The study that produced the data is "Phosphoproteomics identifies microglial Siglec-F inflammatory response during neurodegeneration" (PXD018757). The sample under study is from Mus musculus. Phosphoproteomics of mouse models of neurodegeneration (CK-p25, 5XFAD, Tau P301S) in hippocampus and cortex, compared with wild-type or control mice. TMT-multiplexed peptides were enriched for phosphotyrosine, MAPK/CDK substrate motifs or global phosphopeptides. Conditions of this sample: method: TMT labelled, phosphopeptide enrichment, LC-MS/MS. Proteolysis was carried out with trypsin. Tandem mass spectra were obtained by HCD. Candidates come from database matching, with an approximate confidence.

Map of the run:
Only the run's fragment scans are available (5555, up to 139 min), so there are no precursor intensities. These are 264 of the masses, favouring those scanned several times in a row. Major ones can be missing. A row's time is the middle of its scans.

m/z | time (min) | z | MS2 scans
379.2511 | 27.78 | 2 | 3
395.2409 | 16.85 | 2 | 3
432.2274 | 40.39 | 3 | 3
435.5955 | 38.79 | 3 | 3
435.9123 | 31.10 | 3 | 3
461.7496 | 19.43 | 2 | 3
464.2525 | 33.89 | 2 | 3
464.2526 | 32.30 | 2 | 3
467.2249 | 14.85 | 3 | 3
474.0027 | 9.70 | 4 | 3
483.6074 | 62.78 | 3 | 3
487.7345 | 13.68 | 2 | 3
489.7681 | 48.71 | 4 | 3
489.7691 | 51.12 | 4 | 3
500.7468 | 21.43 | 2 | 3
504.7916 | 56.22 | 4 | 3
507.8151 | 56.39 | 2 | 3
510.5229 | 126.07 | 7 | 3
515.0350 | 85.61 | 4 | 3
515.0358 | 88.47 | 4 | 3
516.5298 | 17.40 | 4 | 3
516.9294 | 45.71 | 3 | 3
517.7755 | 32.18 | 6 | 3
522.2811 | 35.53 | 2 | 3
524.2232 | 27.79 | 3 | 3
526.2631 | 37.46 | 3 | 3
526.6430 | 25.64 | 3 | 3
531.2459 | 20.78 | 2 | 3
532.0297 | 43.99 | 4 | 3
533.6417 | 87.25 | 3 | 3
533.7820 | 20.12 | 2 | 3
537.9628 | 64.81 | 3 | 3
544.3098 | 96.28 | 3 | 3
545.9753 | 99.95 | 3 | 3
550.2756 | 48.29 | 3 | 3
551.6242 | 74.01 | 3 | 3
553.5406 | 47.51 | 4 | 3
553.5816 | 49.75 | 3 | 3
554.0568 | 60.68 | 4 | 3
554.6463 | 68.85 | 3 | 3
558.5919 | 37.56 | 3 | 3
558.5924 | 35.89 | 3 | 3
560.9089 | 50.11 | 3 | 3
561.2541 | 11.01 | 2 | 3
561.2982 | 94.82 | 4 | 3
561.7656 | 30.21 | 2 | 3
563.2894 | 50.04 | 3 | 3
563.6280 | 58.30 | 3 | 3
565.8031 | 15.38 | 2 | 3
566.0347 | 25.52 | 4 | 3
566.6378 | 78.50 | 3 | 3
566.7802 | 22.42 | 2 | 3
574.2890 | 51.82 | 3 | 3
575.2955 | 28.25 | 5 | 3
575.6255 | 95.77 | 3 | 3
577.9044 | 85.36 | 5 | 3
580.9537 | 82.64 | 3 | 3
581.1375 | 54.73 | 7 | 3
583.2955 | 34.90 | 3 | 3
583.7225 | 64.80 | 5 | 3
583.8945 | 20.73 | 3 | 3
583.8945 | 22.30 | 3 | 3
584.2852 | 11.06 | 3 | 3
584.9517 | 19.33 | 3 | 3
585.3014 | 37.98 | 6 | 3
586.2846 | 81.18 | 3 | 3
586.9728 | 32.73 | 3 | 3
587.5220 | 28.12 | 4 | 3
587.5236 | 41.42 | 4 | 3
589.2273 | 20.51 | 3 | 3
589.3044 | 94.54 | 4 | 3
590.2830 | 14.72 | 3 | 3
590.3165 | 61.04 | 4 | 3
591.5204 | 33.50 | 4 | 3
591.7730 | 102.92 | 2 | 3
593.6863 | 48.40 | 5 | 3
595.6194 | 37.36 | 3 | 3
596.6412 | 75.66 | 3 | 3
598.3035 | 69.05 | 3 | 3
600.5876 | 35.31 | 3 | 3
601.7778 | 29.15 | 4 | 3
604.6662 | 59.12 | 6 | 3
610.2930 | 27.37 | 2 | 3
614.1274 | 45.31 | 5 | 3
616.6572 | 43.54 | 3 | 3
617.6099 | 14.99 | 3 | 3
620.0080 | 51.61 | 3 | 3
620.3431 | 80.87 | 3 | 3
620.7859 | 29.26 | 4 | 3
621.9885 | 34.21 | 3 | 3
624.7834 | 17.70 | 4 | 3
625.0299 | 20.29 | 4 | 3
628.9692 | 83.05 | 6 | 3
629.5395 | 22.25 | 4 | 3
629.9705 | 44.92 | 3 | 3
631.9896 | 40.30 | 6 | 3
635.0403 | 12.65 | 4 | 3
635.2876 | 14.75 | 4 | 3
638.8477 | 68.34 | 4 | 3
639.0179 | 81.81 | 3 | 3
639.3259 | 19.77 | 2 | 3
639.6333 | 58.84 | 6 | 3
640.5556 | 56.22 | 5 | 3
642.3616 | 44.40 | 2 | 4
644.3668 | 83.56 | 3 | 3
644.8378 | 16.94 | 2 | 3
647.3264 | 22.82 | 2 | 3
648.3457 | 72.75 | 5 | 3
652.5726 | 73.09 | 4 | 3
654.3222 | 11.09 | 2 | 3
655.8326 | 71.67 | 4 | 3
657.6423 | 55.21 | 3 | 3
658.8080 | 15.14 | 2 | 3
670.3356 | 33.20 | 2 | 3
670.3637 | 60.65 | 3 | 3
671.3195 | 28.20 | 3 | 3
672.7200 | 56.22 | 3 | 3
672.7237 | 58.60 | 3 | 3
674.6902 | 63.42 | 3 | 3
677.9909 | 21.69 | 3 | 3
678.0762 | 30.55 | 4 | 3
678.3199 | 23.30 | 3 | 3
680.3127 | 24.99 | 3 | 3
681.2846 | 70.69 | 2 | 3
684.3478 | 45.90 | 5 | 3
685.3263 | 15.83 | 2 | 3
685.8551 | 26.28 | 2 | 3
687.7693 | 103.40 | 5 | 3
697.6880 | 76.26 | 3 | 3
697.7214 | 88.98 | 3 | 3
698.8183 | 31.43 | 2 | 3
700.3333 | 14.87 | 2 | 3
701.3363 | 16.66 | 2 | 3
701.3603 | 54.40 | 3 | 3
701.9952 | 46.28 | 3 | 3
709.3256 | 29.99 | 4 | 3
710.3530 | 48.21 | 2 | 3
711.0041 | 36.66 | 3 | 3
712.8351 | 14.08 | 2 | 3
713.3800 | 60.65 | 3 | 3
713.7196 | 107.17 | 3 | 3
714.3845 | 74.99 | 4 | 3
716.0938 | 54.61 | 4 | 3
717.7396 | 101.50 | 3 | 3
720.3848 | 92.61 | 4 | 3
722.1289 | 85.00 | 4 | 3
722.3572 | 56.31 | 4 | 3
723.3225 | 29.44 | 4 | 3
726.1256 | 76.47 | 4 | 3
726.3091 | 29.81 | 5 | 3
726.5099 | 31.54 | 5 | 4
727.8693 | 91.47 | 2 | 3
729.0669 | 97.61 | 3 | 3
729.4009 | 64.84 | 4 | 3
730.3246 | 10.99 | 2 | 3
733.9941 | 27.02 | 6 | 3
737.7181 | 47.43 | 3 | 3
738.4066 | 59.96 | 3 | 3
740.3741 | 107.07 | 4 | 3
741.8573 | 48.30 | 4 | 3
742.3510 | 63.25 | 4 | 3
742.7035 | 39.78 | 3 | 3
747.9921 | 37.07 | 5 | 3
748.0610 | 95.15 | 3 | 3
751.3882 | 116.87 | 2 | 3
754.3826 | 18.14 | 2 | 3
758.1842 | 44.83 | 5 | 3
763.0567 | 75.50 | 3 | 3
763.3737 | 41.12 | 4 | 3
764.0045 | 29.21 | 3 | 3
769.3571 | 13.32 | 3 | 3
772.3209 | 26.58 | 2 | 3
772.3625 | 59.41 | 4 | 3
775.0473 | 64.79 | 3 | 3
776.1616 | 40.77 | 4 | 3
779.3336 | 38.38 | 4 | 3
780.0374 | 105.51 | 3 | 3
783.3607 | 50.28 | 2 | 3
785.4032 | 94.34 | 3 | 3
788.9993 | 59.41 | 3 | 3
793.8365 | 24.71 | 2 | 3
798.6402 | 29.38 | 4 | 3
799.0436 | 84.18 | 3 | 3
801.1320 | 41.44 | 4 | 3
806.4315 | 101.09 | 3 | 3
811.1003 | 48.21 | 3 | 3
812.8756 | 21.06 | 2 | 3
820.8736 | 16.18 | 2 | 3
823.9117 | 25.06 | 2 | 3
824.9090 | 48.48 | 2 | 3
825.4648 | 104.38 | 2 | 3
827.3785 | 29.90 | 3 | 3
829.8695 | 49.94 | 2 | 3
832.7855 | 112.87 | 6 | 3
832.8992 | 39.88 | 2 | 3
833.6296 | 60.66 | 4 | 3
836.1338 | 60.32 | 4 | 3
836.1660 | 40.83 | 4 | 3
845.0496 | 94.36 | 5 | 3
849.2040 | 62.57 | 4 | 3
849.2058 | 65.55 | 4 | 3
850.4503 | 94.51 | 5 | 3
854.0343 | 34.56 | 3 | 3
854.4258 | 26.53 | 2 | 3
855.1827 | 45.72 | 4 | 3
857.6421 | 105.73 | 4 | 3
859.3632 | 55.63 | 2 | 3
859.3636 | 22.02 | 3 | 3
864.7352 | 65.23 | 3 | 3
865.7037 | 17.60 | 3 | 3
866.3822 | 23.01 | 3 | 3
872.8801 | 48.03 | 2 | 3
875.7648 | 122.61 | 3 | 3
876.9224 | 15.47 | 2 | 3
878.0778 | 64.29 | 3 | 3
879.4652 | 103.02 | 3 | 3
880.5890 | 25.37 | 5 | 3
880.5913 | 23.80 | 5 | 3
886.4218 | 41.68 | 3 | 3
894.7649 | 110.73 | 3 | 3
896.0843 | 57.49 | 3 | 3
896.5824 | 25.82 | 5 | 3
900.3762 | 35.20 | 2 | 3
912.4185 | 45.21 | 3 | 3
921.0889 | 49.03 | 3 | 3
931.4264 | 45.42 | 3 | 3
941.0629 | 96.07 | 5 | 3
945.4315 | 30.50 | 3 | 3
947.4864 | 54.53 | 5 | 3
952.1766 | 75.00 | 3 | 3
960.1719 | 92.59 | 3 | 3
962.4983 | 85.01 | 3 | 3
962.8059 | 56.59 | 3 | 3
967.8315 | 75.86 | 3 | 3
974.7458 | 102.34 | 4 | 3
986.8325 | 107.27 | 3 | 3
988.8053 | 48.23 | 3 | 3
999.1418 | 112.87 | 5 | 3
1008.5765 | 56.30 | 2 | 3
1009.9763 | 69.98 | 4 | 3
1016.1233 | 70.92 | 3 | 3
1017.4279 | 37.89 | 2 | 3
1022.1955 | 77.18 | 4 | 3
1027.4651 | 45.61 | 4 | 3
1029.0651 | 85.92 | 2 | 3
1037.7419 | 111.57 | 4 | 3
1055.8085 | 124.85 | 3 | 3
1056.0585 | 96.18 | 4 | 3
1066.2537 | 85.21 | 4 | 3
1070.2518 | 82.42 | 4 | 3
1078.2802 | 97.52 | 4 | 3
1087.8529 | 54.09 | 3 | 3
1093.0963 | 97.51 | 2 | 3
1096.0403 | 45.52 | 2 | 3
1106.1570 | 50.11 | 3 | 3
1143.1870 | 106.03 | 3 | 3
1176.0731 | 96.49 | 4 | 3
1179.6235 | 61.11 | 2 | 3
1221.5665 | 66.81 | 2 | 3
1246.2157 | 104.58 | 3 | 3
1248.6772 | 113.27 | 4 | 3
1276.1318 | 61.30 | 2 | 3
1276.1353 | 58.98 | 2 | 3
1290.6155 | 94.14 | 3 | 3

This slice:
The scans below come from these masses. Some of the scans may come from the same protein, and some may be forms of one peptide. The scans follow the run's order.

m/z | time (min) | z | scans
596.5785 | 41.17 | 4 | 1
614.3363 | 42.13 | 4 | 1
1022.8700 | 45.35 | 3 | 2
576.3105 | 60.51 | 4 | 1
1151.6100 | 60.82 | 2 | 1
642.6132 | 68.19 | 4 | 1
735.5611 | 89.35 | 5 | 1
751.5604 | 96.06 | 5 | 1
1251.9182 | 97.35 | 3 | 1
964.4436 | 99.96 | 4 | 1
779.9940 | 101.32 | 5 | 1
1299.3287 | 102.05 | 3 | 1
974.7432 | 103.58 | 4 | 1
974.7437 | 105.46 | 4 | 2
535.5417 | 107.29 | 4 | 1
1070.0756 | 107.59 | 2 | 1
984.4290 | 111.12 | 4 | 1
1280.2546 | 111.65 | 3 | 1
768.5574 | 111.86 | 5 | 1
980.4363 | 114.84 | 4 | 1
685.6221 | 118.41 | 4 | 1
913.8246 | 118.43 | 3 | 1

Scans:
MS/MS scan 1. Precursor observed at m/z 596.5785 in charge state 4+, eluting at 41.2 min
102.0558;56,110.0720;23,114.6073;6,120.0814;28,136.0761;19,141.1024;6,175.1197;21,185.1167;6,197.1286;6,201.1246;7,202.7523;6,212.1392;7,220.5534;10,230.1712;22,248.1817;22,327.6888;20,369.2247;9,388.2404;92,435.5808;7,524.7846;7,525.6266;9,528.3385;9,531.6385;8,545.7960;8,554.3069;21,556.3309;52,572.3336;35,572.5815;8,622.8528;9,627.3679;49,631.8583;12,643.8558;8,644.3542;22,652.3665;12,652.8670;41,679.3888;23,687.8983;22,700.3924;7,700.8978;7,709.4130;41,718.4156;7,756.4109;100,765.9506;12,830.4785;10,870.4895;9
Proposed peptides:
* [TMT6plex]-SAPAAEILLT[Phospho]PAREERPPR - 0.99
Interpreted peaks: imm(E) = 102.0558, y1 = 175.1197, y3++ = 185.1167, intact tag = 230.1712, y5++ = 327.6888, y3 = 369.2247, b2 = 388.2404, a4 = 528.3385, y9-NH3++ = 545.7960, y9++ = 554.3069, b4 = 556.3309, b5 = 627.3679, y11-H3PO4++ = 652.3665, b6 = 756.4109

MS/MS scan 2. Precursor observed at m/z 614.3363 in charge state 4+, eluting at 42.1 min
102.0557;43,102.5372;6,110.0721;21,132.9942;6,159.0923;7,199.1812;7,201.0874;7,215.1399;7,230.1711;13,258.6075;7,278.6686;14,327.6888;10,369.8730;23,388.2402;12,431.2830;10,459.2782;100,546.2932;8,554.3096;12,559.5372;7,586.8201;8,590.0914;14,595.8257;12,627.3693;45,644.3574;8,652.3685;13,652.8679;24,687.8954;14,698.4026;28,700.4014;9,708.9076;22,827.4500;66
Against scan 1, the neutral mass is about 71.03 Da heavier. Shared peaks include scan 1's y5++ and y9++. Shifted by that mass: scan 1's b2 to 459.2782 (b3 here), b4 to 627.3693 (b5 here), b5 to 698.4026 (b6 here), b6 to 827.4500 (b7 here).
Proposed peptides:
* [TMT6plex]-ASAPAAEILLT[Phospho]PAREERPPR - 0.99
Interpreted peaks: imm(E) = 102.0557, internal AE = 201.0874, intact tag = 230.1711, y5++ = 327.6888, y9+++ = 369.8730, b2 = 388.2402, a3 = 431.2830, b3 = 459.2782, y9++ = 554.3096, y10-H3PO4++ = 595.8257, b5 = 627.3693, y11-H3PO4++ = 652.3685, b6 = 698.4026, y12-H3PO4++ = 708.9076, b7 = 827.4500

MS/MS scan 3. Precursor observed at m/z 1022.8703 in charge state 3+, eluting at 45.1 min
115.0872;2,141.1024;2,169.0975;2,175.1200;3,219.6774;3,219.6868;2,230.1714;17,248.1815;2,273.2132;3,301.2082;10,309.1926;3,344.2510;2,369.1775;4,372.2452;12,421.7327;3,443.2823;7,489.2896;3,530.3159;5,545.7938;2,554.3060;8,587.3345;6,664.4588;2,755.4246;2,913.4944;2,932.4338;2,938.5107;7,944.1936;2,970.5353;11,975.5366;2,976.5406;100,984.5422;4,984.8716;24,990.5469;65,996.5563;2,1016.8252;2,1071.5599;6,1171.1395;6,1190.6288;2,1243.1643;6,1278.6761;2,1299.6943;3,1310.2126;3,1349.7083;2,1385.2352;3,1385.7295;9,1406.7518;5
Compared with scan 1, the neutral mass is about 683.30 Da heavier. The peaks in common include scan 1's y1 and y9++. Moved by the same mass: scan 1's b2 to 1071.5599 (b11 here).
Proposed peptides:
* [TMT6plex]-AAASGPASASAPAAEILLT[Phospho]PAREERPPR - 0.90
Interpreted peaks: y1 = 175.1200, intact tag = 230.1714, a1 = 273.2132, b1 = 301.2082, a2 = 344.2510, b2 = 372.2452, b3 = 443.2823, b4 = 530.3159, y9-NH3++ = 545.7938, y9++ = 554.3060, b5 = 587.3345, b7 = 755.4246, b9 = 913.4944, b11 = 1071.5599, y10-H3PO4 = 1190.6288, b25++ = 1349.7083

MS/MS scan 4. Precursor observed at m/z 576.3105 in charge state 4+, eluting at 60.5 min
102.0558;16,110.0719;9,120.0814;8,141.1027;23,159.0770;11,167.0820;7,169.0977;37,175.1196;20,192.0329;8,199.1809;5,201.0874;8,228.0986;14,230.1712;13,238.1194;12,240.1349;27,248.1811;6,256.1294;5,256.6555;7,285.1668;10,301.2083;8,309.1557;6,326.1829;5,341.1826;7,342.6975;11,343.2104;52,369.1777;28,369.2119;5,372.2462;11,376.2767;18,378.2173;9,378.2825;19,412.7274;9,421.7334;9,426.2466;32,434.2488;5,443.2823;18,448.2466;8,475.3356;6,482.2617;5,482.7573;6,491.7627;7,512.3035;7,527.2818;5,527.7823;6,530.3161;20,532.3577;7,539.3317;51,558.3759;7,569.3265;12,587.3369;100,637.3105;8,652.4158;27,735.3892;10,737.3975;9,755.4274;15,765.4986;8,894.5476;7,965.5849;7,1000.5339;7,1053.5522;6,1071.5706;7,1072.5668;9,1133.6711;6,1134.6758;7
Against scan 3, this peptide measures about 764.38 Da lighter. The peaks in common include scan 3's b1, b2, b3, b4, b5, b7, b11 and y1.
Proposed peptides:
* [TMT6plex]-AAASGPASASAPAAEILLT[Phospho]PAR - 0.99
Interpreted peaks: imm(E) = 102.0558, internal PA-CO = 141.1027, internal AS = 159.0770, internal PA = 169.0977, y1 = 175.1196, internal AE = 201.0874, intact tag = 230.1712, internal PAS-H2O = 238.1194, internal APA = 240.1349, internal PAS = 256.1294, b1 = 301.2083, y3-NH3 = 326.1829, y3 = 343.2104, internal PAAE = 369.1777, b2 = 372.2462, y4-H3PO4 = 426.2466, b3 = 443.2823, internal PAAEI = 482.2617, b4-H2O = 512.3035, b4 = 530.3161, y5-H3PO4 = 539.3317, b5-H2O = 569.3265, b5 = 587.3369, y5 = 637.3105, y6-H3PO4 = 652.4158, b7 = 755.4274, y7-H3PO4 = 765.4986, y8-H3PO4 = 894.5476, y9-H3PO4 = 965.5849, b10 = 1000.5339, b11-H2O = 1053.5522, b11 = 1071.5706, y11-H3PO4 = 1133.6711, y11-H3PO4 iso1 = 1134.6758

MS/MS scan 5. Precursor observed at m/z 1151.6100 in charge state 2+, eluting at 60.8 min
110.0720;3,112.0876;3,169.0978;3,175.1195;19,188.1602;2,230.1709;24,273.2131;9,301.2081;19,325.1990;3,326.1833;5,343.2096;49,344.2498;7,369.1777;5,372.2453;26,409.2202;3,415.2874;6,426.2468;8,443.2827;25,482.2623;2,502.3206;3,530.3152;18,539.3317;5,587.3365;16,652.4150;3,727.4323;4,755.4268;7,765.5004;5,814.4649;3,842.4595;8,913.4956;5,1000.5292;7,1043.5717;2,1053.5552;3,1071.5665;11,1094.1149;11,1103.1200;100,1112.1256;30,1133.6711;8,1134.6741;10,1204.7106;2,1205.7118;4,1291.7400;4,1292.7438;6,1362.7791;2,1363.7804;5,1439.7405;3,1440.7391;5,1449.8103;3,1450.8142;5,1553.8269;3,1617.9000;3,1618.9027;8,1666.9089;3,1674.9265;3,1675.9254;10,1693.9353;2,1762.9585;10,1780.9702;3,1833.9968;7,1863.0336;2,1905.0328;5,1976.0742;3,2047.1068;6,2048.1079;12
The same neutral mass as scan 4, at another charge and at about the same time. Shared peaks include that scan's b3, b4, b5, b7, b10, b11, y1 and y3.
Proposed peptides:
* [TMT6plex]-AAASGPASASAPAAEILLT[Phospho]PAR - 0.99
Interpreted peaks: imm(R-NH3) = 112.0876, internal PA = 169.0978, y1 = 175.1195, intact tag = 230.1709, a1 = 273.2131, b1 = 301.2081, y3-H2O = 325.1990, y3-NH3 = 326.1833, y3 = 343.2096, a2 = 344.2498, internal PAAE = 369.1777, b2 = 372.2453, a3 = 415.2874, y4-H3PO4 = 426.2468, b3 = 443.2827, internal PAAEI = 482.2623, a4 = 502.3206, b4 = 530.3152, y5-H3PO4 = 539.3317, b5 = 587.3365, y6-H3PO4 = 652.4150, a7 = 727.4323, b7 = 755.4268, y7-H3PO4 = 765.5004, a8 = 814.4649, b8 = 842.4595, b9 = 913.4956, b10 = 1000.5292, a11 = 1043.5717, b11-H2O = 1053.5552, b11 = 1071.5665, y11-H3PO4 = 1133.6711, y11-H3PO4 iso1 = 1134.6741, y12-H3PO4 = 1204.7106, y13-H3PO4 = 1291.7400, y13-H3PO4 iso1 = 1292.7438, y14-H3PO4 = 1362.7791, b15 = 1439.7405, b15 iso1 = 1440.7391, y15-H3PO4 = 1449.8103, y17-H3PO4 = 1617.9000, y18-H3PO4 = 1674.9265

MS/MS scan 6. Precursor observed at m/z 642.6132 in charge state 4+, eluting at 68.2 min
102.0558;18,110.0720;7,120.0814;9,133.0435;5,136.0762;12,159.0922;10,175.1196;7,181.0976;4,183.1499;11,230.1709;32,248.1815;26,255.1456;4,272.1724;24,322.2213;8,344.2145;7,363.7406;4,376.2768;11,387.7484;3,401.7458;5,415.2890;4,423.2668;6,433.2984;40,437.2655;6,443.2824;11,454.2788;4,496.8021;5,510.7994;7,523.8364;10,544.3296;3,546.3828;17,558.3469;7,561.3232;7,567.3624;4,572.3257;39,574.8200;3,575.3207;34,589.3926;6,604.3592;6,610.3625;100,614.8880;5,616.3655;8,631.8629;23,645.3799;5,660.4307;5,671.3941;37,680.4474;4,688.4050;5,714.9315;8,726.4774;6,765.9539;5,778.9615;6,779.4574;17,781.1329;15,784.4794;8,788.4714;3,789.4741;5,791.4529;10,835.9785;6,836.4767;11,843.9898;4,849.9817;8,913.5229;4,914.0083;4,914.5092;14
Proposed peptides:
* [TMT6plex]-NVEVIESAK[TMT6plex]EWT[Phospho]PLGK[TMT6plex] - 0.99
Interpreted peaks: imm(E) = 102.0558, imm(W) = 159.0922, intact tag = 230.1709, y4++ = 322.2213, b1 = 344.2145, y5-H3PO4++ = 363.7406, y1 = 376.2768, a2 = 415.2890, y2 = 433.2984, b2 = 443.2824, a3 = 544.3296, y3 = 546.3828, internal AK[TMT6plex]E = 558.3469, b3 = 572.3257, internal ESAK[TMT6plex] = 645.3799, b4 = 671.3941, b9++ = 714.9315, y5-H3PO4 = 726.4774, y10-H3PO4++ = 778.9615, b10++ = 779.4574, b5 = 784.4794, b6 = 913.5229, b12-H3PO4++ = 914.0083

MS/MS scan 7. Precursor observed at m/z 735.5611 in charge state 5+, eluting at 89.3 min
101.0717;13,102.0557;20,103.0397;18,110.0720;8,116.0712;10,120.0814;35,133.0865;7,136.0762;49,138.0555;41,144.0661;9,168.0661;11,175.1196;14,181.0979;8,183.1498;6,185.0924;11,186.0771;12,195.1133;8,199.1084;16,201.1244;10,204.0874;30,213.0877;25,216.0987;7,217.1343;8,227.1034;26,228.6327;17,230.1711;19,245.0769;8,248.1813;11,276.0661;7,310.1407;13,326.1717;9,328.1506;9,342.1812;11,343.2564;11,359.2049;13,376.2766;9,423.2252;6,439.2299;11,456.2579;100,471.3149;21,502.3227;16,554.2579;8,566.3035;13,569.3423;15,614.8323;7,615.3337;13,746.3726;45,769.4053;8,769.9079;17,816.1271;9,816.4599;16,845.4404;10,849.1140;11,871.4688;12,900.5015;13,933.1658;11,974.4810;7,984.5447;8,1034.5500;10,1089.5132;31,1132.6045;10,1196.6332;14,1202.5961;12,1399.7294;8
Proposed peptides:
* [TMT6plex]-LQC[Carbamidomethyl]DVEDIIT[Phospho]PEPETSPPFPDLSSQLPPSR - 0.55
* [TMT6plex]-LQC[Carbamidomethyl]DVEDIITPEPETS[Phospho]PPFPDLSSQLPPSR - 0.35
* [TMT6plex]-LQC[Carbamidomethyl]DVEDIITPEPET[Phospho]SPPFPDLSSQLPPSR - 0.05
Positional isomers that this scan does not fully resolve.
Interpreted peaks for the leading candidate: imm(Q) = 101.0717, imm(E) = 102.0557, imm(F) = 120.0814, y1 = 175.1196, y4++ = 228.6327, intact tag = 230.1711, internal PET-H2O = 310.1407, internal PDL = 326.1717, internal PET = 328.1506, y3-NH3 = 342.1812, b1 = 343.2564, y3 = 359.2049, y4-NH3 = 439.2299, y4 = 456.2579, b2 = 471.3149, y5 = 569.3423, b4 = 746.3726, y14++ = 769.4053, b5 = 845.4404, y8 = 871.4688, b6 = 974.4810, y9 = 984.5447, b7 = 1089.5132, y11 = 1196.6332, b8 = 1202.5961

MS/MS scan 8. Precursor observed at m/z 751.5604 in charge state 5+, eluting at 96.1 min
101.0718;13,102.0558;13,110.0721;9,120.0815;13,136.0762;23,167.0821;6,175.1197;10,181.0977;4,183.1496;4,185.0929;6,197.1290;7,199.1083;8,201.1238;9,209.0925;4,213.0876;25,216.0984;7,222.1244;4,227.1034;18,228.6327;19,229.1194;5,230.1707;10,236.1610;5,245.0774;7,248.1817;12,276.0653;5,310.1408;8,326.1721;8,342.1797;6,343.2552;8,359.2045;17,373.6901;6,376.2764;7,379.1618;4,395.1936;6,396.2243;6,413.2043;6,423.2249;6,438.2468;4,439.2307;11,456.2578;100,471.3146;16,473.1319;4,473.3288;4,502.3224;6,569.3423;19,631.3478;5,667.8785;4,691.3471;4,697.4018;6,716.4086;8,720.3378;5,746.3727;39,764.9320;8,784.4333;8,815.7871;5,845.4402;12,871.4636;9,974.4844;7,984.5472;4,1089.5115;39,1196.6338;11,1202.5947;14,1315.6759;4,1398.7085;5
Proposed peptides:
* [TMT6plex]-LQC[Carbamidomethyl]DVEDIIT[Phospho]PEPETS[Phospho]PPFPDLSSQLPPSR - 0.70
* [TMT6plex]-LQC[Carbamidomethyl]DVEDIIT[Phospho]PEPET[Phospho]SPPFPDLSSQLPPSR - 0.15
* [TMT6plex]-LQC[Carbamidomethyl]DVEDIITPEPET[Phospho]S[Phospho]PPFPDLSSQLPPSR - 0.10
Positional isomers that this scan does not fully resolve.
Interpreted peaks for the leading candidate: imm(Q) = 101.0718, imm(E) = 102.0558, imm(F) = 120.0815, internal PS-H2O = 167.0821, y1 = 175.1197, internal PS = 185.0929, internal PE-CO = 199.1083, internal LS = 201.1238, internal PE-H2O = 209.0925, internal PD = 213.0876, internal SQ = 216.0984, internal PE = 227.1034, y4++ = 228.6327, internal VE = 229.1194, intact tag = 230.1707, internal ED = 245.0774, internal C[Carbamidomethyl]D = 276.0653, internal PDL = 326.1721, y3-NH3 = 342.1797, b1 = 343.2552, y3 = 359.2045, internal PDLS = 413.2043, y4-H2O = 438.2468, y4-NH3 = 439.2307, y4 = 456.2578, b2 = 471.3146, y5 = 569.3423, b3 = 631.3478, y6 = 697.4018, b4 = 746.3727, y7 = 784.4333, b5 = 845.4402, y8 = 871.4636, b6 = 974.4844, y9 = 984.5472, b7 = 1089.5115, y11 = 1196.6338, b8 = 1202.5947, b9 = 1315.6759, b10-H3PO4 = 1398.7085

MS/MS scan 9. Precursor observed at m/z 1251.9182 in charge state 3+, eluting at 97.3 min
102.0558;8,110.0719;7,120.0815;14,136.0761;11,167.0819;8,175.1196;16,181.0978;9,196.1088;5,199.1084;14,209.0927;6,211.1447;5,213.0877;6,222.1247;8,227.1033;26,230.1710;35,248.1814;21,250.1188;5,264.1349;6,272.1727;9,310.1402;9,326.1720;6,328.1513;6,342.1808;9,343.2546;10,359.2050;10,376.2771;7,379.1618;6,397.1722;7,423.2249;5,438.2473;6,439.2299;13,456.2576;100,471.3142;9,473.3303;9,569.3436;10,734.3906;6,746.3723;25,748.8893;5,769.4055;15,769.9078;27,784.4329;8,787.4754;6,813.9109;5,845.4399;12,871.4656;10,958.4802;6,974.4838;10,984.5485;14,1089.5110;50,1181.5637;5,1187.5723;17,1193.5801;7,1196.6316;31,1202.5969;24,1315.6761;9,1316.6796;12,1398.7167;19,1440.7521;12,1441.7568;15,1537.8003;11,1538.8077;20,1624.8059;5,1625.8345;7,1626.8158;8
Proposed peptides:
* [TMT6plex]-LQC[Carbamidomethyl]DVEDIIT[Phospho]PEPETS[Phospho]PPFPDLSSQLPPSR - 0.80
* [TMT6plex]-LQC[Carbamidomethyl]DVEDIIT[Phospho]PEPET[Phospho]SPPFPDLSSQLPPSR - 0.15
Positional isomers that this scan does not fully resolve.
Interpreted peaks for the leading candidate: imm(E) = 102.0558, imm(F) = 120.0815, y1 = 175.1196, internal PE-CO = 199.1084, internal PE-H2O = 209.0927, internal LP = 211.1447, internal PD = 213.0877, internal PE = 227.1033, intact tag = 230.1710, internal PET-H2O = 310.1402, internal PDL = 326.1720, internal PET = 328.1513, y3-NH3 = 342.1808, b1 = 343.2546, y3 = 359.2050, y4-H2O = 438.2473, y4-NH3 = 439.2299, y4 = 456.2576, b2 = 471.3142, y5 = 569.3436, b4 = 746.3723, y14++ = 769.4055, y14++ iso1 = 769.9078, y7 = 784.4329, b5 = 845.4399, y8 = 871.4656, b6 = 974.4838, y9 = 984.5485, b7 = 1089.5110, y11 = 1196.6316, b8 = 1202.5969, b9 = 1315.6761, b9 iso1 = 1316.6796, b10-H3PO4 = 1398.7167, y13 = 1440.7521, y13 iso1 = 1441.7568, y14 = 1537.8003, y14 iso1 = 1538.8077, b12-H3PO4 = 1624.8059

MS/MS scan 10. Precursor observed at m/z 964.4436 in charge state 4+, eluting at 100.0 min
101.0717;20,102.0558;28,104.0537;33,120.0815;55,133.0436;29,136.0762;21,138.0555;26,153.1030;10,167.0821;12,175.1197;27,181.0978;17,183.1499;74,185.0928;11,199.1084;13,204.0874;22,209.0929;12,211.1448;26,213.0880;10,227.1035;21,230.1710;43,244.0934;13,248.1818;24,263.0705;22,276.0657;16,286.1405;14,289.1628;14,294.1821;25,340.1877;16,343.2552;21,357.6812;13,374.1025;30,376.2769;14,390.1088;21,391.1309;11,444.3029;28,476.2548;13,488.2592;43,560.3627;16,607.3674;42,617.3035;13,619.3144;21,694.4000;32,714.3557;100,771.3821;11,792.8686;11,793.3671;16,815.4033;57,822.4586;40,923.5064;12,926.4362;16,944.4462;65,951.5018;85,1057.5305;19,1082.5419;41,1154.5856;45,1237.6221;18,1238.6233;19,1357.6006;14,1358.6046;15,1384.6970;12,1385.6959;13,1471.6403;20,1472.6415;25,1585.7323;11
Proposed peptides:
* [TMT6plex]-LTYSQEMC[Carbamidomethyl]DNIQDM[Oxidation]LGDLFT[Phospho]PIETPEAQNR - 0.99
Interpreted peaks: imm(Q) = 101.0717, imm(E) = 102.0558, imm(M) = 104.0537, imm(F) = 120.0815, imm(C(cam)) = 133.0436, imm(Y) = 136.0762, y1 = 175.1197, internal TP-H2O = 181.0978, internal PI-CO = 183.1499, internal TP = 199.1084, internal PE-H2O = 209.0929, internal PI = 211.1448, internal PE = 227.1035, intact tag = 230.1710, internal QD = 244.0934, internal DM[Oxidation] = 263.0705, internal C[Carbamidomethyl]D = 276.0657, internal LGD = 286.1405, y2 = 289.1628, internal PIE = 340.1877, b1 = 343.2552, y6++ = 357.6812, internal C[Carbamidomethyl]DN = 390.1088, internal QDM[Oxidation] = 391.1309, b2 = 444.3029, y4 = 488.2592, b3 = 607.3674, y5 = 617.3035, y11-H3PO4++ = 619.3144, b4 = 694.4000, y6 = 714.3557, y7 = 815.4033, b5 = 822.4586, a6 = 923.5064, y8-H2O = 926.4362, y8 = 944.4462, b6 = 951.5018, y9 = 1057.5305, b7 = 1082.5419, y10 = 1154.5856, y11-H3PO4 = 1237.6221, y11-H3PO4 iso1 = 1238.6233, b9 = 1357.6006, b9 iso1 = 1358.6046, y12-H3PO4 = 1384.6970, y12-H3PO4 iso1 = 1385.6959, b10 = 1471.6403, b10 iso1 = 1472.6415

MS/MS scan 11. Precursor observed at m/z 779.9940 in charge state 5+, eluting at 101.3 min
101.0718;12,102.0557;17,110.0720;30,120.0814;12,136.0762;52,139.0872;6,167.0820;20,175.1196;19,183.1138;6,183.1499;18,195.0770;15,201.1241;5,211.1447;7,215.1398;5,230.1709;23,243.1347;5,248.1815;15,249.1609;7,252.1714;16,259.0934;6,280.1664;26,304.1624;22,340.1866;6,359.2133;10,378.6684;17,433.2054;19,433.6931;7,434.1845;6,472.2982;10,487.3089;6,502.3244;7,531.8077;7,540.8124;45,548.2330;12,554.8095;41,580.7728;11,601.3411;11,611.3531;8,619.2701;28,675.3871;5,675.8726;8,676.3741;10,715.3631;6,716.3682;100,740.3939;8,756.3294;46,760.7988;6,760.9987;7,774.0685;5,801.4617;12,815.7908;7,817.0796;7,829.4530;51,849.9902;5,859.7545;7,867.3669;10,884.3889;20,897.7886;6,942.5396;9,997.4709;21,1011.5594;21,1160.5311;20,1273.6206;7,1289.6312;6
Proposed peptides:
* [TMT6plex]-ELEDLLS[Phospho]PLEESVK[TMT6plex]EQSGTIYLQHADEER - 0.98
Interpreted peaks: imm(Q) = 101.0718, imm(E) = 102.0557, imm(H) = 110.0720, imm(Y) = 136.0762, y1 = 175.1196, internal PL-CO = 183.1499, internal PL = 211.1447, internal TI = 215.1398, intact tag = 230.1709, internal LE = 243.1347, internal EE = 259.0934, y2 = 304.1624, internal PLE = 340.1866, b1 = 359.2133, y6++ = 378.6684, y3 = 433.2054, y7-H2O++ = 433.6931, y7-NH3++ = 434.1845, b2 = 472.2982, internal K[TMT6plex]E = 487.3089, y4 = 548.2330, y9++ = 580.7728, b3 = 601.3411, y5 = 619.2701, b4 = 716.3682, y6 = 756.3294, a5 = 801.4617, b5 = 829.4530, y20+++ = 859.7545, y7-NH3 = 867.3669, y7 = 884.3889, b6 = 942.5396, y8 = 997.4709, b7-H3PO4 = 1011.5594, y9 = 1160.5311, y10 = 1273.6206

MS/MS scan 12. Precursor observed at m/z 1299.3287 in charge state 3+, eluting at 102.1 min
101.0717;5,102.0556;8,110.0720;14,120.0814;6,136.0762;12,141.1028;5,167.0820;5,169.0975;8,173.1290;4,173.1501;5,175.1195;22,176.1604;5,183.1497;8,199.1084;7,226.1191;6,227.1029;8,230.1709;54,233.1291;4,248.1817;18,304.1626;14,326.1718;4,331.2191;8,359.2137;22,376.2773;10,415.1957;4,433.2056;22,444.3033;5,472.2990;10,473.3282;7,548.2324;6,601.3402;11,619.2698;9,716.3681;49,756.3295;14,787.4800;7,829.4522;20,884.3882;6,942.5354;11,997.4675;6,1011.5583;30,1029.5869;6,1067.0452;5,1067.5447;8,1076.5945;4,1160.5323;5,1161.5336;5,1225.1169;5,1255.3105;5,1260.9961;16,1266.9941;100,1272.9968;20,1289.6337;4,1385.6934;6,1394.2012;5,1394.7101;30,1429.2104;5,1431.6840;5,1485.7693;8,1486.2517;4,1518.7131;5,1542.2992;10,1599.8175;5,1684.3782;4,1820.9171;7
Same neutral mass as scan 11, in a different charge state. The peaks in common include scan 11's y2, y3, y4, y5, y6, y7, y8 and y9.
Proposed peptides:
* [TMT6plex]-ELEDLLS[Phospho]PLEESVK[TMT6plex]EQSGTIYLQHADEER - 0.95
Interpreted peaks: imm(Q) = 101.0717, imm(E) = 102.0556, imm(H) = 110.0720, imm(Y) = 136.0762, y1 = 175.1195, intact tag = 230.1709, y2 = 304.1626, a1 = 331.2191, b1 = 359.2137, y3-H2O = 415.1957, y3 = 433.2056, a2 = 444.3033, b2 = 472.2990, y4 = 548.2324, b3 = 601.3402, y5 = 619.2698, b4 = 716.3681, y6 = 756.3295, b5 = 829.4522, y7 = 884.3882, b6 = 942.5354, y8 = 997.4675, b7-H3PO4 = 1011.5583, y16++ = 1067.0452, y16++ iso1 = 1067.5447, b15-H3PO4++ = 1076.5945, y9 = 1160.5323, y9 iso1 = 1161.5336, y22-NH3++ = 1385.6934, y22++ = 1394.2012, y12 = 1431.6840, y13 = 1518.7131

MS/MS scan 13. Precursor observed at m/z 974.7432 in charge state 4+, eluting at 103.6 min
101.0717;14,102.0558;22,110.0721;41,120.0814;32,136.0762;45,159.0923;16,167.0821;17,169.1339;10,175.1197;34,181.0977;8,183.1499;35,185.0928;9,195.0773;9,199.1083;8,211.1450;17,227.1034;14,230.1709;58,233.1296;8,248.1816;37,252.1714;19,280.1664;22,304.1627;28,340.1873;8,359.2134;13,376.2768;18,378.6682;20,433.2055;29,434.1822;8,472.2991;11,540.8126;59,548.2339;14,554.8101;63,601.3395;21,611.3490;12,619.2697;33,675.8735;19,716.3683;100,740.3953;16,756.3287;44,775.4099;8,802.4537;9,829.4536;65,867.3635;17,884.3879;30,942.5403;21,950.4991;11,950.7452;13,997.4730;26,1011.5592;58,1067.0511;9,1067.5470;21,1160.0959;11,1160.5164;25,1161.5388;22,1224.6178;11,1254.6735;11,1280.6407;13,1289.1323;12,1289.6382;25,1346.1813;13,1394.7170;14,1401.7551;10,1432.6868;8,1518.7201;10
Same neutral mass as scan 11, at another charge, but 2 min later. The peaks in common include scan 11's y2, y3, y4, y5, y6, y6++, y7 and y8.
Proposed peptides:
* [TMT6plex]-ELEDLLS[Phospho]PLEESVK[TMT6plex]EQSGTIYLQHADEER - 0.99
Interpreted peaks: imm(Q) = 101.0717, imm(E) = 102.0558, imm(H) = 110.0721, imm(Y) = 136.0762, y1 = 175.1197, internal PL-CO = 183.1499, internal PL = 211.1450, intact tag = 230.1709, y2 = 304.1627, internal PLE = 340.1873, b1 = 359.2134, y6++ = 378.6682, y3 = 433.2055, y7-NH3++ = 434.1822, b2 = 472.2991, y4 = 548.2339, b3 = 601.3395, y5 = 619.2697, b4 = 716.3683, y6 = 756.3287, b5 = 829.4536, y7-NH3 = 867.3635, y7 = 884.3879, b6 = 942.5403, y8 = 997.4730, b7-H3PO4 = 1011.5592, y16++ = 1067.0511, y16++ iso1 = 1067.5470, y18++ = 1160.0959, y19++ = 1224.6178, y20++ = 1289.1323, y20++ iso1 = 1289.6382, y13 = 1518.7201

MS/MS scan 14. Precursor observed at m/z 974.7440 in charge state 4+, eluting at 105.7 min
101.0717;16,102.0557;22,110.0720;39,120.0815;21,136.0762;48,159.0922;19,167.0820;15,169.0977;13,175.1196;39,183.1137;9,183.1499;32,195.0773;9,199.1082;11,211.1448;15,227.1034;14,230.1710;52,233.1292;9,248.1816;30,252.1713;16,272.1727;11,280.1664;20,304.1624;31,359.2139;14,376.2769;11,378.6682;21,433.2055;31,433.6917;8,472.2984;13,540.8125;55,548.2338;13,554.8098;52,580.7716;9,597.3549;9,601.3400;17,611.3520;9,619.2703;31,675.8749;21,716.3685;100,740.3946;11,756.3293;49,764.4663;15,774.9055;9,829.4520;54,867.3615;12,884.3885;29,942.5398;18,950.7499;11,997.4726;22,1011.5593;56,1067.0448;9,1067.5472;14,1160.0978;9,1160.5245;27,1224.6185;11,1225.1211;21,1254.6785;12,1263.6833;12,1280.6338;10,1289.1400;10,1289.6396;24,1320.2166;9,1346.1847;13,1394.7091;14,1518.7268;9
Same precursor as scan 13, but 2 min later. Recurring here: scan 13's y6++, y7, y8, y13, y16++, y18++, y19++ and y20++.
Proposed peptides:
* [TMT6plex]-ELEDLLS[Phospho]PLEESVK[TMT6plex]EQSGTIYLQHADEER - 0.99
Interpreted peaks: imm(Q) = 101.0717, imm(E) = 102.0557, imm(H) = 110.0720, imm(Y) = 136.0762, y1 = 175.1196, internal PL-CO = 183.1499, internal PL = 211.1448, intact tag = 230.1710, y2 = 304.1624, b1 = 359.2139, y6++ = 378.6682, y3 = 433.2055, y7-H2O++ = 433.6917, b2 = 472.2984, y4 = 548.2338, y9++ = 580.7716, b3 = 601.3400, y5 = 619.2703, b4 = 716.3685, y6 = 756.3293, b5 = 829.4520, y7-NH3 = 867.3615, y7 = 884.3885, b6 = 942.5398, y8 = 997.4726, b7-H3PO4 = 1011.5593, y16++ = 1067.0448, y16++ iso1 = 1067.5472, y18++ = 1160.0978, y19++ = 1224.6185, y19++ iso1 = 1225.1211, y20-NH3++ = 1280.6338, y20++ = 1289.1400, y20++ iso1 = 1289.6396, y13 = 1518.7268

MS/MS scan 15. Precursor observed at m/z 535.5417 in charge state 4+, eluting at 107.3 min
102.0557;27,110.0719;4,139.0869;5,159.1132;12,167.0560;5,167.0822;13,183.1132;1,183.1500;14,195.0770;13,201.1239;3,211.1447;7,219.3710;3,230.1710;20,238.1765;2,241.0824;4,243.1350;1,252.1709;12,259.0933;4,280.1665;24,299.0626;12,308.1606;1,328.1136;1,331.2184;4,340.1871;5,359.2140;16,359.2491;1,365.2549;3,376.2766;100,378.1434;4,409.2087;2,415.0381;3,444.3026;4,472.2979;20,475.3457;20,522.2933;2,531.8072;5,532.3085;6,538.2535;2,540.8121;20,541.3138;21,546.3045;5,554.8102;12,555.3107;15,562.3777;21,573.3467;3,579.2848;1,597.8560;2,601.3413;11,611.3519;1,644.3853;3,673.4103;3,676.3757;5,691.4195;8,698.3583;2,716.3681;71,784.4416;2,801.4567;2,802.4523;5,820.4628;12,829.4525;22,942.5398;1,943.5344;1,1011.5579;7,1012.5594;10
Against scan 11, this peptide measures about 1756.80 Da lighter. Recurring here: that scan's b1, b2, b3, b4, b5 and b6.
Proposed peptides:
* [TMT6plex]-ELEDLLS[Phospho]PLEESVK[TMT6plex] - 0.99
Interpreted peaks: imm(E) = 102.0557, internal PL-CO = 183.1500, internal PL = 211.1447, intact tag = 230.1710, y2++ = 238.1765, internal EE-H2O = 241.0824, internal LE = 243.1350, internal EE = 259.0933, a1 = 331.2184, internal PLE = 340.1871, b1 = 359.2140, y1-NH3 = 359.2491, y1 = 376.2766, internal LS[Phospho]P = 378.1434, a2 = 444.3026, b2 = 472.2979, y2 = 475.3457, y3 = 562.3777, a3 = 573.3467, b3 = 601.3413, y4-H2O = 673.4103, y4 = 691.4195, b4-H2O = 698.3583, b4 = 716.3681, a5 = 801.4567, y5-H2O = 802.4523, y5 = 820.4628, b5 = 829.4525, b6 = 942.5398, b7-H3PO4 = 1011.5579

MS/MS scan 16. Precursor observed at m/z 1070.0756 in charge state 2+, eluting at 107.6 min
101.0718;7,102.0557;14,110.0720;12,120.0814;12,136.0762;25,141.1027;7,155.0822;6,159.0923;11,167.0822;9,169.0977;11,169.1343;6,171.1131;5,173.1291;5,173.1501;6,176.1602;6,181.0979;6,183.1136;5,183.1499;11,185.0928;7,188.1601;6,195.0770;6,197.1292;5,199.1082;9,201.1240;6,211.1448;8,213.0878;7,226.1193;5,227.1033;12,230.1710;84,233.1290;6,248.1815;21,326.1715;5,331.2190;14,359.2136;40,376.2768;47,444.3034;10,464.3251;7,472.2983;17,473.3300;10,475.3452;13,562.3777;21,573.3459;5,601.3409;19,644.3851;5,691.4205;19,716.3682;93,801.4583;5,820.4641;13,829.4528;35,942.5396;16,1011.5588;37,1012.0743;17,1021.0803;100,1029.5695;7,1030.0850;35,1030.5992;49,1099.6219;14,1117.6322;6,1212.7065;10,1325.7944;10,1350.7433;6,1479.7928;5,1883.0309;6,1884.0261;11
The same neutral mass as scan 15, at another charge and at about the same time. Shared peaks include scan 15's b4, b5, b6, y1, y2, y3, y4 and y5.
Proposed peptides:
* [TMT6plex]-ELEDLLS[Phospho]PLEESVK[TMT6plex] - 0.99
Interpreted peaks: imm(E) = 102.0557, internal PL-CO = 183.1499, internal PL = 211.1448, intact tag = 230.1710, a1 = 331.2190, b1 = 359.2136, y1 = 376.2768, a2 = 444.3034, b2 = 472.2983, y2 = 475.3452, y3 = 562.3777, a3 = 573.3459, b3 = 601.3409, y4 = 691.4205, b4 = 716.3682, a5 = 801.4583, y5 = 820.4641, b5 = 829.4528, b6 = 942.5396, b7-H3PO4 = 1011.5588, p-H3PO4++ = 1021.0803, y7 = 1030.5992, y8-H3PO4 = 1099.6219, y9-H3PO4 = 1212.7065, y10-H3PO4 = 1325.7944, b10-H3PO4 = 1350.7433, b11-H3PO4 = 1479.7928

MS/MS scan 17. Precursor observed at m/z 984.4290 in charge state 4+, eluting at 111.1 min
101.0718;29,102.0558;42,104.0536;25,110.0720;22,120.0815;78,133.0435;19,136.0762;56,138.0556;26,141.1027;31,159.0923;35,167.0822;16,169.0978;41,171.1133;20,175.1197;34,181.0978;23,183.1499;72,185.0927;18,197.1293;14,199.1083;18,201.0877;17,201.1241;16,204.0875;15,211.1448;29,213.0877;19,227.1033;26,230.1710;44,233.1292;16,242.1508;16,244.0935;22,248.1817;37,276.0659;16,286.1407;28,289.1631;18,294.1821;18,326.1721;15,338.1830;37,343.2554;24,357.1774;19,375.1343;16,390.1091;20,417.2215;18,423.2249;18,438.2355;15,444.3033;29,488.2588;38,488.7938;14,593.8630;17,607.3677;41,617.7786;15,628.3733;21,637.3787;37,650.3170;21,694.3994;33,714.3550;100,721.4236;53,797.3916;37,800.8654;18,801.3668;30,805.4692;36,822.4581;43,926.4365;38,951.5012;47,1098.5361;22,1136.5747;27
Relative to scan 10, the neutral mass is about 79.94 Da heavier. Shared peaks include scan 10's b3, b4, b5, b6, y1, y2, y4 and y6.
Proposed peptides:
* [TMT6plex]-LTYSQEM[Oxidation]C[Carbamidomethyl]DNIQDMLGDLFT[Phospho]PIET[Phospho]PEAQNR - 0.98
Interpreted peaks: imm(Q) = 101.0718, imm(E) = 102.0558, imm(M) = 104.0536, imm(F) = 120.0815, imm(C(cam)) = 133.0435, imm(Y) = 136.0762, y1 = 175.1197, intact tag = 230.1710, internal LGD = 286.1407, y2 = 289.1631, b1 = 343.2554, internal IQD = 357.1774, internal QDM = 375.1343, internal C[Carbamidomethyl]DN = 390.1091, y3 = 417.2215, b2 = 444.3033, y4 = 488.2588, b3 = 607.3677, y10++ = 617.7786, b4 = 694.3994, y6 = 714.3550, y7-H3PO4 = 797.3916, b5 = 822.4581, y8-H3PO4 = 926.4365, b6 = 951.5012, b7 = 1098.5361, y10-H3PO4 = 1136.5747

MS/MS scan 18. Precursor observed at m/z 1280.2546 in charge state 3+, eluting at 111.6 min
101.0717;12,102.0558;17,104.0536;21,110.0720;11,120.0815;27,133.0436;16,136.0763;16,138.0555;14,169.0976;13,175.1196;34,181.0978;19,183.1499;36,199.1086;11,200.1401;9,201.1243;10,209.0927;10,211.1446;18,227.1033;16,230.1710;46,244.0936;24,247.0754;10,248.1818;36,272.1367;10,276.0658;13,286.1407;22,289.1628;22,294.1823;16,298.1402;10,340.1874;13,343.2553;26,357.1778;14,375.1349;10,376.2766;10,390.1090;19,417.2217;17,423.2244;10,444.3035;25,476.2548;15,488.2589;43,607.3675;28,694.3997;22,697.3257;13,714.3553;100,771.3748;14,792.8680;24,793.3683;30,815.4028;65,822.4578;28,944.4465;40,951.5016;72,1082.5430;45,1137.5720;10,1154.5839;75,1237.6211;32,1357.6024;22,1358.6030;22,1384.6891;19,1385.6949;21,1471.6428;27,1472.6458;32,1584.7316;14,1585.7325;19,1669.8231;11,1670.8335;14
Against scan 10, this peptide measures about 16.00 Da lighter. The peaks in common include that scan's b10, y1, y2, y4, y6, y7, y8 and y10.
Proposed peptides:
* [TMT6plex]-LTYSQEMC[Carbamidomethyl]DNIQDMLGDLFT[Phospho]PIETPEAQNR - 0.99
Interpreted peaks: imm(Q) = 101.0717, imm(E) = 102.0558, imm(M) = 104.0536, imm(F) = 120.0815, imm(C(cam)) = 133.0436, imm(Y) = 136.0763, y1 = 175.1196, internal TP-H2O = 181.0978, internal PI-CO = 183.1499, internal TP = 199.1086, internal PE-H2O = 209.0927, internal PI = 211.1446, internal PE = 227.1033, intact tag = 230.1710, internal QD = 244.0936, internal DM = 247.0754, y2-NH3 = 272.1367, internal C[Carbamidomethyl]D = 276.0658, internal LGD = 286.1407, y2 = 289.1628, internal PEA = 298.1402, internal PIE = 340.1874, b1 = 343.2553, internal IQD = 357.1778, internal QDM = 375.1349, internal C[Carbamidomethyl]DN = 390.1090, y3 = 417.2217, b2 = 444.3035, y4 = 488.2589, b3 = 607.3675, b4 = 694.3997, y6-NH3 = 697.3257, y6 = 714.3553, y7 = 815.4028, b5 = 822.4578, y8 = 944.4465, b6 = 951.5016, b7 = 1082.5430, y10 = 1154.5839, y11-H3PO4 = 1237.6211, b9 = 1357.6024, b9 iso1 = 1358.6030, y12-H3PO4 = 1384.6891, y12-H3PO4 iso1 = 1385.6949, b10 = 1471.6428, b10 iso1 = 1472.6458, b11 = 1584.7316, b11 iso1 = 1585.7325, y15-H3PO4 = 1669.8231, y15-H3PO4 iso1 = 1670.8335

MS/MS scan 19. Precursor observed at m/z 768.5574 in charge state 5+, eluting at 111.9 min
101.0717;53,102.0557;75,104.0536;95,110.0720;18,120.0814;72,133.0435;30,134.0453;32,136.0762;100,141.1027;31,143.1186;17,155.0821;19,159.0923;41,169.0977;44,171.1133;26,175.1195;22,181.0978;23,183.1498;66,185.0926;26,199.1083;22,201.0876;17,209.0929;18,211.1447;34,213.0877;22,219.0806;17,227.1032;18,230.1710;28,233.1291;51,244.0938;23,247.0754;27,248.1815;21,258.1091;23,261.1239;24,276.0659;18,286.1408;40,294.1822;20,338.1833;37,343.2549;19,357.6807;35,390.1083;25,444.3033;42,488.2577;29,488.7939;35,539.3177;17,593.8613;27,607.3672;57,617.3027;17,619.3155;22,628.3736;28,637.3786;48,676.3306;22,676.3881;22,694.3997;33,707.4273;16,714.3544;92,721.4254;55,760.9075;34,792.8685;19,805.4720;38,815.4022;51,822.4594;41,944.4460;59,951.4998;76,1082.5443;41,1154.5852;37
The same neutral mass as scan 18, at another charge and at about the same time. Shared peaks include scan 18's b6, b7, y1, y4, y6, y7, y8 and y10.
Proposed peptides:
* [TMT6plex]-LTYSQEMC[Carbamidomethyl]DNIQDMLGDLFT[Phospho]PIETPEAQNR - 0.99
Interpreted peaks: imm(Q) = 101.0717, imm(E) = 102.0557, imm(M) = 104.0536, imm(F) = 120.0814, imm(C(cam)) = 133.0435, imm(Y) = 136.0762, internal LG-CO = 143.1186, internal LG = 171.1133, y1 = 175.1195, internal TP-H2O = 181.0978, internal PI-CO = 183.1498, internal TP = 199.1083, internal EA = 201.0876, internal PE-H2O = 209.0929, internal PI = 211.1447, internal DM-CO = 219.0806, internal PE = 227.1032, intact tag = 230.1710, internal QD = 244.0938, internal DM = 247.0754, internal QE = 258.1091, internal C[Carbamidomethyl]D = 276.0659, internal LGD = 286.1408, b1 = 343.2549, y6++ = 357.6807, internal C[Carbamidomethyl]DN = 390.1083, b2 = 444.3033, y4 = 488.2577, b3 = 607.3672, y5 = 617.3027, y11-H3PO4++ = 619.3155, b4-H2O = 676.3881, b4 = 694.3997, y6 = 714.3544, y7 = 815.4022, b5 = 822.4594, y8 = 944.4460, b6 = 951.4998, b7 = 1082.5443, y10 = 1154.5852

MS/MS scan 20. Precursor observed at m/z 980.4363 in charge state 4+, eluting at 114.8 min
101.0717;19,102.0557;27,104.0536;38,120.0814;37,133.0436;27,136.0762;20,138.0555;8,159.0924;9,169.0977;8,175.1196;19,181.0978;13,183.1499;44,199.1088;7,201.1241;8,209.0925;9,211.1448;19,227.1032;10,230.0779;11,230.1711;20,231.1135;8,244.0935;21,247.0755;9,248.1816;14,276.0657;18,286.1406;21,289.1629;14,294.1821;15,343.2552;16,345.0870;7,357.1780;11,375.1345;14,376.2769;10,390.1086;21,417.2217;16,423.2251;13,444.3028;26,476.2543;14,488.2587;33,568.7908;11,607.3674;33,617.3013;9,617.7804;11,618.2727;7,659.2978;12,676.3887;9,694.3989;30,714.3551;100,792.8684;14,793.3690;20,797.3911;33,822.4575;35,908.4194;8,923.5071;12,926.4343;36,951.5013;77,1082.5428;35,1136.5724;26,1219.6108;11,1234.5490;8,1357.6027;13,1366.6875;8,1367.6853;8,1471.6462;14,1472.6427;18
Against scan 19, this peptide measures about 79.97 Da heavier. Shared peaks include that scan's b4, b5, b6, b7, y1, y4, y5 and y6. Shifted by that mass: scan 19's y10 to 1234.5490.
Proposed peptides:
* [TMT6plex]-LTYSQEMC[Carbamidomethyl]DNIQDMLGDLFT[Phospho]PIET[Phospho]PEAQNR - 0.99
Interpreted peaks: imm(Q) = 101.0717, imm(E) = 102.0557, imm(M) = 104.0536, imm(F) = 120.0814, imm(C(cam)) = 133.0436, imm(Y) = 136.0762, y1 = 175.1196, internal PI-CO = 183.1499, internal PE-CO = 199.1088, internal PE-H2O = 209.0925, internal PI = 211.1448, internal PE = 227.1032, internal DN = 230.0779, intact tag = 230.1711, internal QD = 244.0935, internal DM = 247.0755, internal C[Carbamidomethyl]D = 276.0657, internal LGD = 286.1406, y2 = 289.1629, b1 = 343.2552, internal IQD = 357.1780, internal QDM = 375.1345, internal C[Carbamidomethyl]DN = 390.1086, y3 = 417.2217, b2 = 444.3028, y4 = 488.2587, y10-H3PO4++ = 568.7908, b3 = 607.3674, y5 = 617.3013, y10++ = 617.7804, y11-H3PO4++ = 659.2978, b4-H2O = 676.3887, b4 = 694.3989, y6 = 714.3551, y7-H3PO4 = 797.3911, b5 = 822.4575, a6 = 923.5071, y8-H3PO4 = 926.4343, b6 = 951.5013, b7 = 1082.5428, y10-H3PO4 = 1136.5724, y10 = 1234.5490, b9 = 1357.6027, b10 = 1471.6462, b10 iso1 = 1472.6427

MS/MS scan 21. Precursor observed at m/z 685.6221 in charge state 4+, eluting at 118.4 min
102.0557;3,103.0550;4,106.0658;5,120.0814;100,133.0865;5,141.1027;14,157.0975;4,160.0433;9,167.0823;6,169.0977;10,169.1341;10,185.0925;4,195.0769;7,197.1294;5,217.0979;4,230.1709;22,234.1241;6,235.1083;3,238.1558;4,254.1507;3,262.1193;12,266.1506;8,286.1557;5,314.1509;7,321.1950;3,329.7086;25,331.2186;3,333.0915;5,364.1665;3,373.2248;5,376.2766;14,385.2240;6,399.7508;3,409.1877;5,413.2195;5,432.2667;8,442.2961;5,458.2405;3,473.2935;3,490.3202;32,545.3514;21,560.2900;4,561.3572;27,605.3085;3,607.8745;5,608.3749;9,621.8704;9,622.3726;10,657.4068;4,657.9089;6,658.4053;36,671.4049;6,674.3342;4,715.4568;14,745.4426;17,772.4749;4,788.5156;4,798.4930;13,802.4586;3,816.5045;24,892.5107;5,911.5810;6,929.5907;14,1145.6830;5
Proposed peptides:
* [TMT6plex]-TTLLGTIFS[Phospho]PVFNFFSPANK[TMT6plex] - 0.99
Interpreted peaks: imm(F) = 120.0814, internal PA-CO = 141.1027, internal SP-CO = 157.0975, internal SP-H2O = 167.0823, internal PA = 169.0977, internal PV-CO = 169.1341, internal SP = 185.0925, internal PV = 197.1294, internal FS-H2O = 217.0979, intact tag = 230.1709, internal FN-CO = 234.1241, internal FS = 235.1083, internal FN = 262.1193, y4-NH3++ = 321.1950, y4++ = 329.7086, b1 = 331.2186, y5++ = 373.2248, y1 = 376.2766, internal FNF = 409.1877, b2 = 432.2667, internal PVFN = 458.2405, y2-NH3 = 473.2935, y2 = 490.3202, b3 = 545.3514, y3 = 561.3572, internal PVFNF = 605.3085, y4 = 658.4053, b5 = 715.4568, y5 = 745.4426, b6-H2O = 798.4930, b6 = 816.5045, y6 = 892.5107, b7-H2O = 911.5810, b7 = 929.5907, b9-H3PO4 = 1145.6830

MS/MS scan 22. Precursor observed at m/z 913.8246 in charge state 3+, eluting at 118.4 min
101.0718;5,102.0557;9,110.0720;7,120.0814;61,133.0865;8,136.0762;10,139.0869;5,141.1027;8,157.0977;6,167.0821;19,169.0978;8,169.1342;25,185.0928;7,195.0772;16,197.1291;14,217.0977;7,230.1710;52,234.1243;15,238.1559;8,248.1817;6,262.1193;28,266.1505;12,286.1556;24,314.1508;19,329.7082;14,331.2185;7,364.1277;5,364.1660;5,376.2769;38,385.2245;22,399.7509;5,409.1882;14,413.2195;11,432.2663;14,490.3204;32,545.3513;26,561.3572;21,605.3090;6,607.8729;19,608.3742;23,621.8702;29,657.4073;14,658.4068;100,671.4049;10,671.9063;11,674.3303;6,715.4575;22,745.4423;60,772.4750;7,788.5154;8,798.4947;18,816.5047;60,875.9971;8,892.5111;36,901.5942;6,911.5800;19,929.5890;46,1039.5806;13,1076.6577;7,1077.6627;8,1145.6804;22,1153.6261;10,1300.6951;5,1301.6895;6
The same neutral mass as scan 21, in a different charge state and at about the same time. Shared peaks include that scan's b7, y1, y2, y3, y4, y4++, y5 and y6.
Proposed peptides:
* [TMT6plex]-TTLLGTIFS[Phospho]PVFNFFSPANK[TMT6plex] - 0.99
Interpreted peaks: imm(F) = 120.0814, internal PA-CO = 141.1027, internal SP-CO = 157.0977, internal SP-H2O = 167.0821, internal PA = 169.0978, internal PV-CO = 169.1342, internal SP = 185.0928, internal PV = 197.1291, intact tag = 230.1710, internal FN-CO = 234.1243, internal FN = 262.1193, y4++ = 329.7082, b1 = 331.2185, internal S[Phospho]PV = 364.1277, y1 = 376.2769, internal FNF = 409.1882, b2 = 432.2663, y2 = 490.3204, b3 = 545.3513, y3 = 561.3572, internal PVFNF = 605.3090, y4 = 658.4068, b5 = 715.4575, y5 = 745.4423, a6 = 788.5154, b6-H2O = 798.4947, b6 = 816.5047, y6 = 892.5111, a7 = 901.5942, b7-H2O = 911.5800, b7 = 929.5890, y7 = 1039.5806, b8 = 1076.6577, b8 iso1 = 1077.6627, b9-H3PO4 = 1145.6804, y8 = 1153.6261, y9 = 1300.6951, y9 iso1 = 1301.6895

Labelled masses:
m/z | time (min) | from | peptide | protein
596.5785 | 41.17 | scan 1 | [TMT6plex]-SAPAAEILLT[Phospho]PAREERPPR | Itm2c
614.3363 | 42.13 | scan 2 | [TMT6plex]-ASAPAAEILLT[Phospho]PAREERPPR | Itm2c
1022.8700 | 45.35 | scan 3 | [TMT6plex]-AAASGPASASAPAAEILLT[Phospho]PAREERPPR | Itm2c
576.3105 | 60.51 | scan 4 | [TMT6plex]-AAASGPASASAPAAEILLT[Phospho]PAR | Itm2c
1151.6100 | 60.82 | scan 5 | [TMT6plex]-AAASGPASASAPAAEILLT[Phospho]PAR | Itm2c
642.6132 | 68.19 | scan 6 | [TMT6plex]-NVEVIESAK[TMT6plex]EWT[Phospho]PLGK[TMT6plex] | Ap3b1
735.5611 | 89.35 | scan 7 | [TMT6plex]-LQC[Carbamidomethyl]DVEDIIT[Phospho]PEPETSPPFPDLSSQLPPSR (site uncertain) | Stxbp5l
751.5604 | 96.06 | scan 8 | [TMT6plex]-LQC[Carbamidomethyl]DVEDIIT[Phospho]PEPETS[Phospho]PPFPDLSSQLPPSR (site uncertain) | Stxbp5l
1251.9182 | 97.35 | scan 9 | [TMT6plex]-LQC[Carbamidomethyl]DVEDIIT[Phospho]PEPETS[Phospho]PPFPDLSSQLPPSR (site uncertain) | Stxbp5l
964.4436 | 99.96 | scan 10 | [TMT6plex]-LTYSQEMC[Carbamidomethyl]DNIQDM[Oxidation]LGDLFT[Phospho]PIETPEAQNR | Stxbp5l
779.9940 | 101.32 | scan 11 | [TMT6plex]-ELEDLLS[Phospho]PLEESVK[TMT6plex]EQSGTIYLQHADEER | Nup62
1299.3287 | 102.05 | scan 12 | [TMT6plex]-ELEDLLS[Phospho]PLEESVK[TMT6plex]EQSGTIYLQHADEER | Nup62
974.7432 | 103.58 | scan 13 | [TMT6plex]-ELEDLLS[Phospho]PLEESVK[TMT6plex]EQSGTIYLQHADEER | Nup62
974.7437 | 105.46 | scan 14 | [TMT6plex]-ELEDLLS[Phospho]PLEESVK[TMT6plex]EQSGTIYLQHADEER | Nup62
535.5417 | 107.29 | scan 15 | [TMT6plex]-ELEDLLS[Phospho]PLEESVK[TMT6plex] | Nup62
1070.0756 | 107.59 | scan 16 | [TMT6plex]-ELEDLLS[Phospho]PLEESVK[TMT6plex] | Nup62
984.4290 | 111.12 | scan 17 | [TMT6plex]-LTYSQEM[Oxidation]C[Carbamidomethyl]DNIQDMLGDLFT[Phospho]PIET[Phospho]PEAQNR | Stxbp5l
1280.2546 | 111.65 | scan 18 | [TMT6plex]-LTYSQEMC[Carbamidomethyl]DNIQDMLGDLFT[Phospho]PIETPEAQNR | Stxbp5l
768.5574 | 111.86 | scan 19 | [TMT6plex]-LTYSQEMC[Carbamidomethyl]DNIQDMLGDLFT[Phospho]PIETPEAQNR | Stxbp5l
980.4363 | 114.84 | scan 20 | [TMT6plex]-LTYSQEMC[Carbamidomethyl]DNIQDMLGDLFT[Phospho]PIET[Phospho]PEAQNR | Stxbp5l
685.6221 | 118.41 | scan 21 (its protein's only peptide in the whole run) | [TMT6plex]-TTLLGTIFS[Phospho]PVFNFFSPANK[TMT6plex] | Ctdspl2 (rests on one peptide)
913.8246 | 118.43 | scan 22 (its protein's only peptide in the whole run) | [TMT6plex]-TTLLGTIFS[Phospho]PVFNFFSPANK[TMT6plex] | Ctdspl2 (rests on one peptide)

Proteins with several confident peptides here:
- Scans 1, 2, 3, 4 and 5: 4 peptides of Integral membrane protein 2C (Itm2c, Q91VK4). These scans cover residues 21-48 of its 269 residues.
- Scans 7, 8, 9, 10, 17, 18, 19 and 20: 2 peptides of Syntaxin-binding protein 5-like (Stxbp5l, Q5DQR4). These scans cover residues 558-587 and 1050-1079 of its 1185 residues.
- Scans 11, 12, 13, 14, 15 and 16: 2 peptides of Nuclear pore glycoprotein p62 (Nup62, Q63850). These scans cover residues 406-434 of its 526 residues.